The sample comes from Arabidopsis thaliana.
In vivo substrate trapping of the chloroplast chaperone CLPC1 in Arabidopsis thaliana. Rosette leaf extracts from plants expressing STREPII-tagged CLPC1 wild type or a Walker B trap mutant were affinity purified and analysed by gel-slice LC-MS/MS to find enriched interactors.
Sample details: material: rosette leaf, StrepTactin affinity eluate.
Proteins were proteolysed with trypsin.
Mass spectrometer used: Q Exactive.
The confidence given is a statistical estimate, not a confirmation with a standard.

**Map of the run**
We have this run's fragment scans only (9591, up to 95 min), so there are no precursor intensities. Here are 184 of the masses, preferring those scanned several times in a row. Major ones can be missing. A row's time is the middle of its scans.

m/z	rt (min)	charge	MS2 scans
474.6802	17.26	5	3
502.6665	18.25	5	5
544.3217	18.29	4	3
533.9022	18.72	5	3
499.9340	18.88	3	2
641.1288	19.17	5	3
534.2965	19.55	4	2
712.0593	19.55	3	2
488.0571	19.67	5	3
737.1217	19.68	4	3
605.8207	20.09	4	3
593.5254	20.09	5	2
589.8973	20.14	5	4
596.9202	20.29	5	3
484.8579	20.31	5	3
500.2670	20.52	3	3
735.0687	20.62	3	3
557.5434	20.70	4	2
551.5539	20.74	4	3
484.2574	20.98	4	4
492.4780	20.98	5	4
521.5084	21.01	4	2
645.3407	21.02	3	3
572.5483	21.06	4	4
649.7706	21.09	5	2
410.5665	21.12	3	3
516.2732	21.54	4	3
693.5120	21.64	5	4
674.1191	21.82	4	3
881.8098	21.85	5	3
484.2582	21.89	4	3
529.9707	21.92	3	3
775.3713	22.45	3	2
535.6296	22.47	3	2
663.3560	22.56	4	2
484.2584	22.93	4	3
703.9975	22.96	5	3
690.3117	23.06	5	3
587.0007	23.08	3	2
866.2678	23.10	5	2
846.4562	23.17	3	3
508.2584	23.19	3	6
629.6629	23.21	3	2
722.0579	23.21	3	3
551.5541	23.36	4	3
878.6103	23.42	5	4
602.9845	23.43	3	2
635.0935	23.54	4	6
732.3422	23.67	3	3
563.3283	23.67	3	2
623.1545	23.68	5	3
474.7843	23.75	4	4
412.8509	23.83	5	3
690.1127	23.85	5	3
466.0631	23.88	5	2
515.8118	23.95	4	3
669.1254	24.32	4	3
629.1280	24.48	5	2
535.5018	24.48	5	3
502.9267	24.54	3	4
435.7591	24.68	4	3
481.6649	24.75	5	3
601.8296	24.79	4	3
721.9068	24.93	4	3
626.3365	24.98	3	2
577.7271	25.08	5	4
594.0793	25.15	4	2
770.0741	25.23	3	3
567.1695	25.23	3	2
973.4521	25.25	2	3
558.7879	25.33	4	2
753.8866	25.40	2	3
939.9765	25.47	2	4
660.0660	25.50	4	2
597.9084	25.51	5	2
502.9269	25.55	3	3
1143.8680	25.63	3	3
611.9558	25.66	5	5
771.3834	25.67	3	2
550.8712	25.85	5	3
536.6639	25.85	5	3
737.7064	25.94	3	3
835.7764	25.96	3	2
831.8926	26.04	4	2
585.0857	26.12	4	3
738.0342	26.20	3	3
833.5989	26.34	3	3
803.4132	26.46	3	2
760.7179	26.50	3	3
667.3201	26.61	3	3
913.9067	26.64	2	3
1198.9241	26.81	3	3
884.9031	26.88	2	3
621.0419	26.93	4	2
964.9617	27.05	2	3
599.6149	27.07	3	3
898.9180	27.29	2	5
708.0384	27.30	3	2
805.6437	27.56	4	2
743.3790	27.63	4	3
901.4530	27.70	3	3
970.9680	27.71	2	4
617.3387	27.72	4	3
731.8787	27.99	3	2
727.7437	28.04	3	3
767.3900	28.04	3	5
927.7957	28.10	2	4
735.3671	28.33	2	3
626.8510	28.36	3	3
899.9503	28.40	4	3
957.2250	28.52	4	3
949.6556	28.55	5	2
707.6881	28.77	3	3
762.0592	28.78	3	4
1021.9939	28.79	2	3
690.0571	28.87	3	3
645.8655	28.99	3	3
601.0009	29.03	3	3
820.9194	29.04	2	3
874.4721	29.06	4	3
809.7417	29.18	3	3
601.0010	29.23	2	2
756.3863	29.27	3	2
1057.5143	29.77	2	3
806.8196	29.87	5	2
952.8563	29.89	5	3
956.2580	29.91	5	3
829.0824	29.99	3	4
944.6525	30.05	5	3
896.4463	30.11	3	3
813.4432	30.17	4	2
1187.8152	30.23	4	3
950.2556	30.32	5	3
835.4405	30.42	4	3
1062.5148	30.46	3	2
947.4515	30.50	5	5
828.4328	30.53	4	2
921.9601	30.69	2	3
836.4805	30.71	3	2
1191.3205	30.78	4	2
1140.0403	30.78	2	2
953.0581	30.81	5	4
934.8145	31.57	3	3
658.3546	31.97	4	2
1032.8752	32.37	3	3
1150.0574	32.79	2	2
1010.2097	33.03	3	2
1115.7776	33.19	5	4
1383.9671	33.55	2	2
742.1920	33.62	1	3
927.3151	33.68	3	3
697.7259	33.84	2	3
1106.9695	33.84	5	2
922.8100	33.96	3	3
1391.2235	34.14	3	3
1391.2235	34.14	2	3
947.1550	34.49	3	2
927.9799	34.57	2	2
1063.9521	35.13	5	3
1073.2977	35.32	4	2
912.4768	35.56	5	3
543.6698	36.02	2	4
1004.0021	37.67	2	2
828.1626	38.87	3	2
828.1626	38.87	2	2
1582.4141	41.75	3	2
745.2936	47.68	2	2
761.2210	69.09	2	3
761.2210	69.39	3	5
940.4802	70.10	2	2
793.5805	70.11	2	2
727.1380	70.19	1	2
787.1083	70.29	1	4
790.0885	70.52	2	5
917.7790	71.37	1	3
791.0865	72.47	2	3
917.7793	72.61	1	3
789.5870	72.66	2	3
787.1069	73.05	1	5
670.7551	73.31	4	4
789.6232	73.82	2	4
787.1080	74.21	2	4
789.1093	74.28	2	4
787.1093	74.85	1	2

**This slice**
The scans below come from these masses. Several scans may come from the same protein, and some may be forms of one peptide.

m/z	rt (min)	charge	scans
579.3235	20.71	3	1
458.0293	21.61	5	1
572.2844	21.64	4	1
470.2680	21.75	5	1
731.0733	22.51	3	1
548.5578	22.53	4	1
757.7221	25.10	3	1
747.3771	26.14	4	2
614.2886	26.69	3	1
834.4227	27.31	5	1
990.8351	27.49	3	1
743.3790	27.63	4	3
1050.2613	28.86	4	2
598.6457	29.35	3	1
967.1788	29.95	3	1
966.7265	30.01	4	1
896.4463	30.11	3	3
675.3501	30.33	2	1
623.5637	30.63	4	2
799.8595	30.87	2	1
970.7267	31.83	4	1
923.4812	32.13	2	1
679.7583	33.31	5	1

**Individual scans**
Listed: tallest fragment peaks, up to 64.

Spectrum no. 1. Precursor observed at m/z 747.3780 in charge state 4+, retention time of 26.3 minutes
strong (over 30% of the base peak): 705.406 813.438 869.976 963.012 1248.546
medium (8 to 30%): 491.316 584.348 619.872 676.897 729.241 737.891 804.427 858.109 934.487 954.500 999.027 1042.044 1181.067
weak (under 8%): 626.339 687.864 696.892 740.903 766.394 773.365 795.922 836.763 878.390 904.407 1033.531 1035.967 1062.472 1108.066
Match: MGINPIM[+15.9949]MSAGELESGNAGEPAKLIRQR
Estimated probability: 0.45
Not ruled out: M[+15.9949]GINPIMMSAGELESGNAGEPAKLIRQR, probability 0.35; MGINPIMM[+15.9949]SAGELESGNAGEPAKLIRQR, probability 0.10
Localization is not certain.
Peaks accounted for (first sequence): {"y8 2+": 491.316, "y10 2+": 584.348, "y11 2+": 619.872, "b6": 626.339, "y12 2+": 676.897, "y13-NH3 2+": 696.892, "y13 2+": 705.406, "b7": 773.365, "y15-H2O 2+": 804.427, "y15 2+": 813.438, "y16 2+": 869.976, "b8": 904.407, "y17 2+": 934.487, "y18-NH3 2+": 954.500, "y18 2+": 963.012, "y20-NH3 2+": 1033.531, "y20 2+": 1042.044, "b10": 1062.472, "y22 2+": 1181.067, "b12": 1248.546}

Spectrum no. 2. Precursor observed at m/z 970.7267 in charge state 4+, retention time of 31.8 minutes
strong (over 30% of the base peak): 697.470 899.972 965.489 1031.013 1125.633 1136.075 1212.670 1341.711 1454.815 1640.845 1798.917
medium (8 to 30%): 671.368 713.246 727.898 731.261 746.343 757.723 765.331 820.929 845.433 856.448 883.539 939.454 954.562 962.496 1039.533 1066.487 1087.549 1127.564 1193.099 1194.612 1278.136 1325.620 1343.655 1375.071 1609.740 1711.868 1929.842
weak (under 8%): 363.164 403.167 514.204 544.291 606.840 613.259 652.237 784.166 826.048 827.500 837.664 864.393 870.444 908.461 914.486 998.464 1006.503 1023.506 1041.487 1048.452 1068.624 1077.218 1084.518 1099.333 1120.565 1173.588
Match: SFQC[+57.0215]ELVMAKMGINPIMMSAGELESGNAGEPAKLIR
Estimated probability: 0.99
Peaks accounted for: {"b3": 363.164, "internal C[+57.0215]EL": 403.167, "y12 2+": 606.840, "b5": 652.237, "y13 2+": 671.368, "y6": 697.470, "y14 2+": 727.898, "y22 3+": 757.723, "b6": 765.331, "y16 2+": 820.929, "y17 2+": 856.448, "b7": 864.393, "y8": 883.539, "y18 2+": 899.972, "y9": 954.562, "y28 3+": 962.496, "y19 2+": 965.489, "y20 2+": 1031.013, "b18 2+": 1041.487, "b9-H2O": 1048.452, "b9": 1066.487, "y10": 1068.624, "y21 2+": 1087.549, "y11": 1125.633, "y22-NH3 2+": 1127.564, "y22 2+": 1136.075, "y23 2+": 1193.099, "y12": 1212.670, "y25 2+": 1278.136, "b11": 1325.620, "y13": 1341.711, "y26 2+": 1343.655, "y14": 1454.815, "b14": 1609.740, "y16": 1640.845, "y17": 1711.868, "y18": 1798.917}

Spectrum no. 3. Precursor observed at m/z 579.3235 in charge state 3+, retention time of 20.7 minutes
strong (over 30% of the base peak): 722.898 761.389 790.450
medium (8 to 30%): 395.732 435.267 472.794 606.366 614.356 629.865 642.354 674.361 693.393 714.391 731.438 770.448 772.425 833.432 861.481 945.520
Match: MSKEITALAPSSMKIK via the M+1 peak
Estimated probability: 0.90
Peaks accounted for: {"y7 2+": 395.732, "y5": 606.366, "y6": 693.393, "b7": 761.389, "y7-H2O": 772.425, "y7": 790.450, "y8": 861.481, "b9": 945.520}

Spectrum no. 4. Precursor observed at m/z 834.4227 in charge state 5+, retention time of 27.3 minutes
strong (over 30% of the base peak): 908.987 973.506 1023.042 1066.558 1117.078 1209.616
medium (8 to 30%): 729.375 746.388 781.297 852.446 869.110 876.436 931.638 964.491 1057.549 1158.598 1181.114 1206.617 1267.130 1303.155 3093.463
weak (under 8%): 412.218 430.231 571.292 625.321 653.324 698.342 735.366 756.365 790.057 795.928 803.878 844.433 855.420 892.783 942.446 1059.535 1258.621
Match: NTTLPTSKSEVFSTAADGQTSVEINVLQGEREFVRDNK
Estimated probability: 0.90
Peaks accounted for: {"b4-H2O": 412.218, "b4": 430.231, "b11-NH3 2+": 571.292, "y10 2+": 625.321, "b7-NH3": 698.342, "y14 2+": 852.446, "y15 2+": 908.987, "y16-H2O 2+": 964.491, "y16 2+": 973.506, "y17 2+": 1023.042, "y18-H2O 2+": 1057.549, "b10": 1059.535, "y18 2+": 1066.558, "y19 2+": 1117.078, "b11": 1158.598, "y20 2+": 1181.114, "y21 2+": 1209.616, "y22-NH3 2+": 1258.621, "y22 2+": 1267.130}

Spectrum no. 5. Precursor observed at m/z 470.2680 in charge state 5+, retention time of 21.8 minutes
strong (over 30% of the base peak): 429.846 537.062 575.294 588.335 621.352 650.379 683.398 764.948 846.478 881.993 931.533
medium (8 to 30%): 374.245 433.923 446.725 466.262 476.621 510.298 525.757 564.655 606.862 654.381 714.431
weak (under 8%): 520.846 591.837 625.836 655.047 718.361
Match: TTPSVVAYTKSGDRLVGQIAKR
Estimated probability: 0.99
Peaks accounted for: {"y3": 374.245, "y20 5+": 429.846, "y12 3+": 433.923, "y13 3+": 476.621, "y14 3+": 510.298, "y9 2+": 520.846, "y15 3+": 564.655, "y16 3+": 588.335, "y11 2+": 606.862, "y17 3+": 621.352, "y12 2+": 650.379, "y18 3+": 654.381, "y19 3+": 683.398, "y13 2+": 714.431, "y14 2+": 764.948, "y15 2+": 846.478, "y16 2+": 881.993, "y17 2+": 931.533}

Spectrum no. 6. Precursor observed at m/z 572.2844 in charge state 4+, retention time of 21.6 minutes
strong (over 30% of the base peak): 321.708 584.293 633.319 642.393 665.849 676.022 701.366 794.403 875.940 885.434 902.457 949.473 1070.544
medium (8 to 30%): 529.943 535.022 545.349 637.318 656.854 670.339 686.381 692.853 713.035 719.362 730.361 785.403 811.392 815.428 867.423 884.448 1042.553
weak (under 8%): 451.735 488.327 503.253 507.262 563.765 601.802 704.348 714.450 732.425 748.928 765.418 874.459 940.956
Match: MEKFYWAPTREDRIGVC[+57.0215]K
Estimated probability: 0.90
Peaks accounted for: {"y16 4+": 507.262, "y13 3+": 529.943, "y14 3+": 584.293, "y15 3+": 633.319, "y11-H2O 2+": 656.854, "y11 2+": 665.849, "y16 3+": 676.022, "y12-NH3 2+": 692.853, "y12 2+": 701.366, "y6": 732.425, "y13-H2O 2+": 785.403, "y13 2+": 794.403, "y14-NH3 2+": 867.423, "y14 2+": 875.940, "b15 2+": 940.956, "y15 2+": 949.473}

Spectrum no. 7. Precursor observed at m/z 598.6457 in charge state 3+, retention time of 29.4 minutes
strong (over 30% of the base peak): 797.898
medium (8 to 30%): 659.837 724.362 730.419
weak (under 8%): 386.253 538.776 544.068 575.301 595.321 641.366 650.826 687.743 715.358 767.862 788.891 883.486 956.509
Match: AKFEELCSDLLDRVR
Estimated probability: 0.90
Peaks accounted for: {"y9 2+": 538.776, "y10 2+": 595.321, "y5-NH3": 641.366, "y11-H2O 2+": 650.826, "y11 2+": 659.837, "y12-H2O 2+": 715.358, "y12 2+": 724.362, "y13-H2O 2+": 788.891, "y13 2+": 797.898, "y8-NH3": 956.509}

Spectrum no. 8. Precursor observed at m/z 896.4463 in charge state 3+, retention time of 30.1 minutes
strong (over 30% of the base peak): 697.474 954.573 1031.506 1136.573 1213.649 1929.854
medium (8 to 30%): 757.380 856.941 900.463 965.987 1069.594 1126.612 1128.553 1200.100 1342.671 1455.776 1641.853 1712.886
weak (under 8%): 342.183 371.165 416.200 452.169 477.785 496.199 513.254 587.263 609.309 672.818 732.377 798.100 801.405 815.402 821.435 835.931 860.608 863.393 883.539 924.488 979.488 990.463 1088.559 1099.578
Relative to scan 2, the neutral mass is about 1192.56 Da lighter. Recurring here: that scan's y6, y8 and y9.
Match: MGINPIMMSAGELESGN[+0.9840]AGEPAKLIR
Estimated probability: 0.99
Peaks accounted for: {"internal PIM": 342.183, "b4": 416.200, "y9 2+": 477.785, "b5": 513.254, "b6-NH3": 609.309, "y6": 697.474, "b7": 757.380, "y16 2+": 821.435, "y17 2+": 856.941, "y8": 883.539, "y18 2+": 900.463, "y9": 954.573, "y19 2+": 965.987, "y20 2+": 1031.506, "y10": 1069.594, "y11": 1126.612, "y22 2+": 1136.573, "y12": 1213.649, "y13": 1342.671, "y14": 1455.776, "y16": 1641.853, "y17": 1712.886}

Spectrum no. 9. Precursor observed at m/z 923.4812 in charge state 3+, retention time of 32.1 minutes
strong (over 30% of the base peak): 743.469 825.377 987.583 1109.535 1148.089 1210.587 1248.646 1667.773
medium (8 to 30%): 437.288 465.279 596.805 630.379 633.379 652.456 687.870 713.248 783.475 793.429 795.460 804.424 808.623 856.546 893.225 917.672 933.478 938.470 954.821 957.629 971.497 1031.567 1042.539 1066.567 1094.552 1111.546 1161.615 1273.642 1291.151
Match: not identified

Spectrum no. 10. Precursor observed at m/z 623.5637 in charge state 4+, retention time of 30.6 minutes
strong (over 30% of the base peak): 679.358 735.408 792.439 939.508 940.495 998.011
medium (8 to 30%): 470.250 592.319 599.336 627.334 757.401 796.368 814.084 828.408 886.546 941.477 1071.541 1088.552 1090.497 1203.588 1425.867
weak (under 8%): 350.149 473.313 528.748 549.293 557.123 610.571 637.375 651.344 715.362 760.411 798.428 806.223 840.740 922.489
Match: MAFFDPSRPQDFLFISGTKMR
Estimated probability: 0.90
Peaks accounted for: {"b3": 350.149, "y8 2+": 470.250, "y5": 592.319, "y16 3+": 627.334, "y6": 679.358, "y7": 792.439, "y8-NH3": 922.489, "y8": 939.508, "y16 2+": 940.495, "y17 2+": 998.011, "y18 2+": 1071.541}

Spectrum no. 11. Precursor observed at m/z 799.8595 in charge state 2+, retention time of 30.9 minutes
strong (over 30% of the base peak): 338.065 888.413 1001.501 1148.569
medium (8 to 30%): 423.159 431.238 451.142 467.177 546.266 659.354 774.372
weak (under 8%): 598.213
Match: MCCLFINDLDAGAGR
Estimated probability: 0.99
Peaks accounted for: {"b3": 338.065, "y5": 431.238, "b4": 451.142, "internal CCLF": 467.177, "y6": 546.266, "b5": 598.213, "y7": 659.354, "y8": 774.372, "y9": 888.413, "y10": 1001.501, "y11": 1148.569}

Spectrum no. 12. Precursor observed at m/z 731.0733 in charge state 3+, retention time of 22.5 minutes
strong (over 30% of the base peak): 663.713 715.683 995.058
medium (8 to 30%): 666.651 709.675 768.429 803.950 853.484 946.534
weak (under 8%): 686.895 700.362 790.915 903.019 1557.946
Relative to scan 5, the neutral mass is about 156.11 Da lighter. Moved by the same mass, divided by the ion's charge: scan 5's y14 2+ to 686.895 (y13 2+ here), y15 2+ to 768.429 (y14 2+ here), y16 2+ to 803.950 (y15 2+ here), y17 2+ to 853.484 (y16 2+ here).
Match: TTPSVVAYTKSGDRLVGQIAK
Estimated probability: 0.90
Peaks accounted for: {"y19 3+": 663.713, "y13 2+": 686.895, "y14 2+": 768.429, "y15 2+": 803.950, "y16 2+": 853.484, "y17 2+": 903.019, "y18 2+": 946.534, "y19 2+": 995.058}

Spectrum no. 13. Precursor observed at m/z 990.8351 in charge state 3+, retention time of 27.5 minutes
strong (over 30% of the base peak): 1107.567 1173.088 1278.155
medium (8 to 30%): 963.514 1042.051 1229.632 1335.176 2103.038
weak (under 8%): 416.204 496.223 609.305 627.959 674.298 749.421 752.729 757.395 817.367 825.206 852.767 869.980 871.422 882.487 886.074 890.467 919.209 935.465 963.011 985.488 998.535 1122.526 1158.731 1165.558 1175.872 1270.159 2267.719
Compared with scan 8, the neutral mass is about 283.17 Da heavier. Shifted by that mass, divided by the ion's charge: that scan's y16 2+ to 963.011 (y18 2+ here), y17 2+ to 998.535 (y19 2+ here), y18 2+ to 1042.051 (y20 2+ here), y19 2+ to 1107.567 (y21 2+ here), y20 2+ to 1173.088 (y22 2+ here).
Match: MGINPIMMSAGELESGNAGEPAKLIRQR
Estimated probability: 0.90
Peaks accounted for: {"b5-NH3": 496.223, "b6-NH3": 609.305, "y16 2+": 869.980, "y18 2+": 963.011, "y19 2+": 998.535, "y20 2+": 1042.051, "y21 2+": 1107.567, "y22 2+": 1173.088, "y23 2+": 1229.632, "y24 2+": 1278.155, "y25 2+": 1335.176}

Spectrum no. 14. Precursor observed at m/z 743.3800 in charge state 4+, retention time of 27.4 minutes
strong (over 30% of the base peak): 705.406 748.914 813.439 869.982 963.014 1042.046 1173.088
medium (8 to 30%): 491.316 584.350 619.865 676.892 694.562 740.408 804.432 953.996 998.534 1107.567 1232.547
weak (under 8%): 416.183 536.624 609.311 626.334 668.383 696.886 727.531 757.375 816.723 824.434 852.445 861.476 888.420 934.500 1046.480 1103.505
Same neutral mass as scan 13, in a different charge state and at about the same time. Recurring here: scan 13's y16 2+, y18 2+, y19 2+, y20 2+, y21 2+ and y22 2+.
Match: MGINPIMMSAGELESGNAGEPAKLIRQR
Estimated probability: 0.99
Peaks accounted for: {"y8 2+": 491.316, "y10 2+": 584.350, "b6-NH3": 609.311, "y11 2+": 619.865, "b6": 626.334, "y12-NH3 2+": 668.383, "y12 2+": 676.892, "y13-NH3 2+": 696.886, "y13 2+": 705.406, "y14-NH3 2+": 740.408, "y14 2+": 748.914, "b7": 757.375, "y15-H2O 2+": 804.432, "y15 2+": 813.439, "y24 3+": 852.445, "y16-NH3 2+": 861.476, "y16 2+": 869.982, "b8": 888.420, "y17 2+": 934.500, "y18 2+": 963.014, "y19 2+": 998.534, "y20 2+": 1042.046, "b10": 1046.480, "b11": 1103.505, "y21 2+": 1107.567, "y22 2+": 1173.088, "b12": 1232.547}

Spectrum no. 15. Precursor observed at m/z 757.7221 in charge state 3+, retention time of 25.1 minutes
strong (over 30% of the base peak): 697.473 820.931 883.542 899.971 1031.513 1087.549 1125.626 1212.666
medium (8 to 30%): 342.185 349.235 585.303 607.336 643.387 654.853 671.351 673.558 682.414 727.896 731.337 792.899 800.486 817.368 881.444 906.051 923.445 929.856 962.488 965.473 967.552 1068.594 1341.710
Against scan 2, this peptide measures about 1608.73 Da lighter. Shared peaks include that scan's y11, y12, y13, y14 2+, y16 2+, y18 2+, y19 2+ and y21 2+.
Match: PIMMSAGELESGNAGEPAKLIR
Estimated probability: 0.90
Peaks accounted for: {"b3": 342.185, "y6 2+": 349.235, "y13 2+": 671.351, "y6": 697.473, "y14 2+": 727.896, "b8": 817.368, "y16 2+": 820.931, "y8": 883.542, "y18 2+": 899.971, "y19 2+": 965.473, "y21 2+": 1087.549, "y11": 1125.626, "y12": 1212.666, "y13": 1341.710}

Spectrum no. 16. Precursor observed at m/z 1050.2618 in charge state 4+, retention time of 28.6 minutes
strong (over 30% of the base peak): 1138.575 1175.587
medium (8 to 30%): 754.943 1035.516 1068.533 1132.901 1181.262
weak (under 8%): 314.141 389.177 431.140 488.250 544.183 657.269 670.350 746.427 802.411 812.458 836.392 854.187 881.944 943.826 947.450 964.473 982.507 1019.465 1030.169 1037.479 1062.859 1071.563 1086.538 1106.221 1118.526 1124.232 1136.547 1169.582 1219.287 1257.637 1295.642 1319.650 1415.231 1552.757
Match: [+42.0106]-AEADDIQPIVC[+57.0215]DNGTGMVKAGFAGDDAPRAVFPSVVGRPR
Estimated probability: 0.35
Peaks accounted for: {"internal EADD": 431.140, "b5": 544.183, "b6": 657.269, "y14-NH3 2+": 746.427, "y14 2+": 754.943, "y15 2+": 812.458, "y28 3+": 943.826, "y30 3+": 1035.516, "y31 3+": 1068.533, "y21 2+": 1071.563, "y32 3+": 1106.221, "y33 3+": 1138.575, "y34 3+": 1181.262, "y37 3+": 1295.642, "y28 2+": 1415.231, "y30 2+": 1552.757}

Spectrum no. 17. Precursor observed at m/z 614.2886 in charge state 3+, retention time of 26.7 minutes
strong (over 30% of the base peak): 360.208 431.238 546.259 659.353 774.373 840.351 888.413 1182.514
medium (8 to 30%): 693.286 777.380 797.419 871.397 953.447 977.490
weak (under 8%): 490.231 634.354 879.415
Compared with scan 11, this peptide measures about 242.14 Da heavier. Shared peaks include scan 11's y5, y6, y7, y8 and y9. Moved by the same mass: scan 11's b4 to 693.286 (b5 here), b5 to 840.351 (b6 here).
Match: KMC[+57.0215]C[+57.0215]LFINDLDAGAGR
Estimated probability: 0.90
Peaks accounted for: {"y5": 431.238, "internal FIND": 490.231, "y6": 546.259, "y7": 659.353, "b5": 693.286, "y8": 774.373, "b6": 840.351, "y9-NH3": 871.397, "y9": 888.413, "b7": 953.447, "b9": 1182.514}

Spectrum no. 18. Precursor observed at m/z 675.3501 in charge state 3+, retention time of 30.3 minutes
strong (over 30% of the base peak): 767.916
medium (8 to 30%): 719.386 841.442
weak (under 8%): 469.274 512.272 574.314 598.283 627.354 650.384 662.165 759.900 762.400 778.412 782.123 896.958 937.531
Match: VDQFPGQSIDFFGALRAR
Estimated probability: 0.60
Peaks accounted for: {"y8 2+": 469.274, "y10-H2O 2+": 574.314, "internal PGQSID": 598.283, "y13 2+": 719.386, "y14 2+": 767.916, "y15 2+": 841.442, "y16-NH3 2+": 896.958, "y8": 937.531}

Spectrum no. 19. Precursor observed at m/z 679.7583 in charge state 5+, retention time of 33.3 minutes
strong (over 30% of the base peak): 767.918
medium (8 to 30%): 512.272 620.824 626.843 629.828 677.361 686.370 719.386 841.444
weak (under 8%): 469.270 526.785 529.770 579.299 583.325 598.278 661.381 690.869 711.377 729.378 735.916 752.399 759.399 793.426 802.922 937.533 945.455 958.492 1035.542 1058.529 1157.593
Match: TDKIKDEDIVTLVDQFPGQSIDFFGALRAR
Estimated probability: 0.99
Peaks accounted for: {"y8 2+": 469.270, "y14 3+": 512.272, "y9 2+": 526.785, "b9 2+": 529.770, "b10 2+": 579.299, "y10 2+": 583.325, "internal PGQSID": 598.278, "b11-H2O 2+": 620.824, "y11 2+": 626.843, "b11 2+": 629.828, "b12-H2O 2+": 677.361, "b12 2+": 686.370, "y12 2+": 690.869, "y13 2+": 719.386, "b13 2+": 735.916, "y14-NH3 2+": 759.399, "y14 2+": 767.918, "b14 2+": 793.426, "y15 2+": 841.444, "y8": 937.533, "b8": 945.455, "y9-NH3": 1035.542, "b9": 1058.529, "b10": 1157.593}

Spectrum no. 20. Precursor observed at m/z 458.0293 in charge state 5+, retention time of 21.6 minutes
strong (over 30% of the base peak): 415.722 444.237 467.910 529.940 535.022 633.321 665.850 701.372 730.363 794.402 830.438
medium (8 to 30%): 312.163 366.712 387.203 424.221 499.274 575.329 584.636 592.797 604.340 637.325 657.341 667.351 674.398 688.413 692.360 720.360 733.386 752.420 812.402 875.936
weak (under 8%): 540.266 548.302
Same neutral mass as scan 6, in a different charge state and at about the same time. Recurring here: scan 6's y11 2+, y12 2+, y13 2+, y13 3+, y14 2+ and y15 3+.
Match: MEKFYWAPTREDRIGVC[+57.0215]K
Estimated probability: 0.90
Peaks accounted for: {"y6 2+": 366.712, "y7 2+": 424.221, "y11 3+": 444.237, "y12 3+": 467.910, "y13 3+": 529.940, "y15 3+": 633.321, "y11-NH3 2+": 657.341, "y11 2+": 665.850, "y12-H2O 2+": 692.360, "y12 2+": 701.372, "y13 2+": 794.402, "y14 2+": 875.936}

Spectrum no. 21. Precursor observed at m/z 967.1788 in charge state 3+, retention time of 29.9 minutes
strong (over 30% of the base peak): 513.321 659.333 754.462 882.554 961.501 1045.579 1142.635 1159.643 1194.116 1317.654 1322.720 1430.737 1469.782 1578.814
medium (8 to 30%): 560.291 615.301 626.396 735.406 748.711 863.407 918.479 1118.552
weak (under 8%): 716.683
Match: [+42.0106]-ATGQLFSRNTQALFYNYKQLPIQR
Estimated probability: 0.90
Peaks accounted for: {"y4": 513.321, "b11-NH3 2+": 615.301, "y5": 626.396, "b12 2+": 659.333, "y11 2+": 735.406, "y6": 754.462, "y7": 882.554, "precursor-NH3 3+": 961.501, "b10": 1118.552, "y9-NH3": 1142.635, "y9": 1159.643, "b20 2+": 1194.116, "b12": 1317.654, "y10": 1322.720, "b13": 1430.737, "y11": 1469.782}

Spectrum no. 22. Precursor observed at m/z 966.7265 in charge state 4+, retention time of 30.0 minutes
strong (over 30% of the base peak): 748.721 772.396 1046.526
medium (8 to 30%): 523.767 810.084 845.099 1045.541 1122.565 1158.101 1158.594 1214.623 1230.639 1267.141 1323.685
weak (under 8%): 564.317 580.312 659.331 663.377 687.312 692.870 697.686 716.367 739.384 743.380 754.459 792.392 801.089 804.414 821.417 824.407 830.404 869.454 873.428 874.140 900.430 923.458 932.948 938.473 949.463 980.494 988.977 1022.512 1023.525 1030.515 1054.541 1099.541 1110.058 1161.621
Match: unidentified

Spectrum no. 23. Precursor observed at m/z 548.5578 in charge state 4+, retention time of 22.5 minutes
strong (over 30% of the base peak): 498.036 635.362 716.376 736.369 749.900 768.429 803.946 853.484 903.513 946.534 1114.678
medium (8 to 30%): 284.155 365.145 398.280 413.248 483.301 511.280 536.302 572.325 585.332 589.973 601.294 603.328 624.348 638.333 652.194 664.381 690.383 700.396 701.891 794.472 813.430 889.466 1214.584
Same neutral mass as scan 12, at another charge and at about the same time. Recurring here: scan 12's y14 2+, y15 2+, y16 2+ and y18 2+.
Match: TTPSVVAYTKSGDRLVGQIAK
Estimated probability: 0.90
Peaks accounted for: {"y19 4+": 498.036, "y15 3+": 536.302, "y11 2+": 572.325, "y14 2+": 768.429, "y15 2+": 803.946, "y16 2+": 853.484, "y18 2+": 946.534}

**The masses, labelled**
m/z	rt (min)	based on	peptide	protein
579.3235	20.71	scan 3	MSKEITALAPSSMKIK via the M+1 peak	ACT2 (or a close relative)
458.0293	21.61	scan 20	MEKFYWAPTREDRIGVC[+57.0215]K	RCA
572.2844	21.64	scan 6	MEKFYWAPTREDRIGVC[+57.0215]K	RCA
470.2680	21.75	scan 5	TTPSVVAYTKSGDRLVGQIAKR	HSP70-6
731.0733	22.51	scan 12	TTPSVVAYTKSGDRLVGQIAK	HSP70-6
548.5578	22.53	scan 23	TTPSVVAYTKSGDRLVGQIAK	HSP70-6
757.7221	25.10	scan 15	PIMMSAGELESGNAGEPAKLIR	RCA
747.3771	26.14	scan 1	MGINPIM[+15.9949]MSAGELESGNAGEPAKLIRQR (site uncertain)	RCA
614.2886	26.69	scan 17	KMC[+57.0215]C[+57.0215]LFINDLDAGAGR	RCA
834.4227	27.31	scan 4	NTTLPTSKSEVFSTAADGQTSVEINVLQGEREFVRDNK	HSP70-6 (or a close relative)
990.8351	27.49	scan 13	MGINPIMMSAGELESGNAGEPAKLIRQR	RCA
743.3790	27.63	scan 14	MGINPIMMSAGELESGNAGEPAKLIRQR	RCA
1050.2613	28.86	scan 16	[+42.0106]-AEADDIQPIVC[+57.0215]DNGTGMVKAGFAGDDAPRAVFPSVVGRPR (only a guess)	ACT2, if the peptide is right
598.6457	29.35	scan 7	AKFEELCSDLLDRVR	HSP70-6
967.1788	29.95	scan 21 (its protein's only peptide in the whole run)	[+42.0106]-ATGQLFSRNTQALFYNYKQLPIQR	ACLB-1 (rests on one peptide)
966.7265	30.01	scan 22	unknown	-
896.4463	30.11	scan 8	MGINPIMMSAGELESGN[+0.9840]AGEPAKLIR	RCA
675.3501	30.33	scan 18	VDQFPGQSIDFFGALRAR (uncertain)	RCA, if the peptide is right
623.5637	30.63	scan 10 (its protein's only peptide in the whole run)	MAFFDPSRPQDFLFISGTKMR	APS1 (rests on one peptide)
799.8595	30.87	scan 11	MCCLFINDLDAGAGR	RCA
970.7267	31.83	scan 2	SFQC[+57.0215]ELVMAKMGINPIMMSAGELESGNAGEPAKLIR	RCA
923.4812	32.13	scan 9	unknown	-
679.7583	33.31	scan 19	TDKIKDEDIVTLVDQFPGQSIDFFGALRAR	RCA

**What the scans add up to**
- Scans 1, 2, 6, 8, 11, 13, 14, 15, 17, 19 and 20: 8 peptides of Ribulose bisphosphate carboxylase/oxygenase activase, chloroplastic (RCA, P10896). These scans cover residues 172-209, 221-236, 300-317 and 322-351 of its 474 residues. Scan 18 may belong here too.
- Scans 4, 5, 7, 12 and 23: 4 peptides of Heat shock 70 kDa protein 6, chloroplastic (HSP70-6, Q9STW6). These scans cover residues 111-132, 374-388 and 486-523 of its 718 residues. 1 of the peptides could also come from a close relative.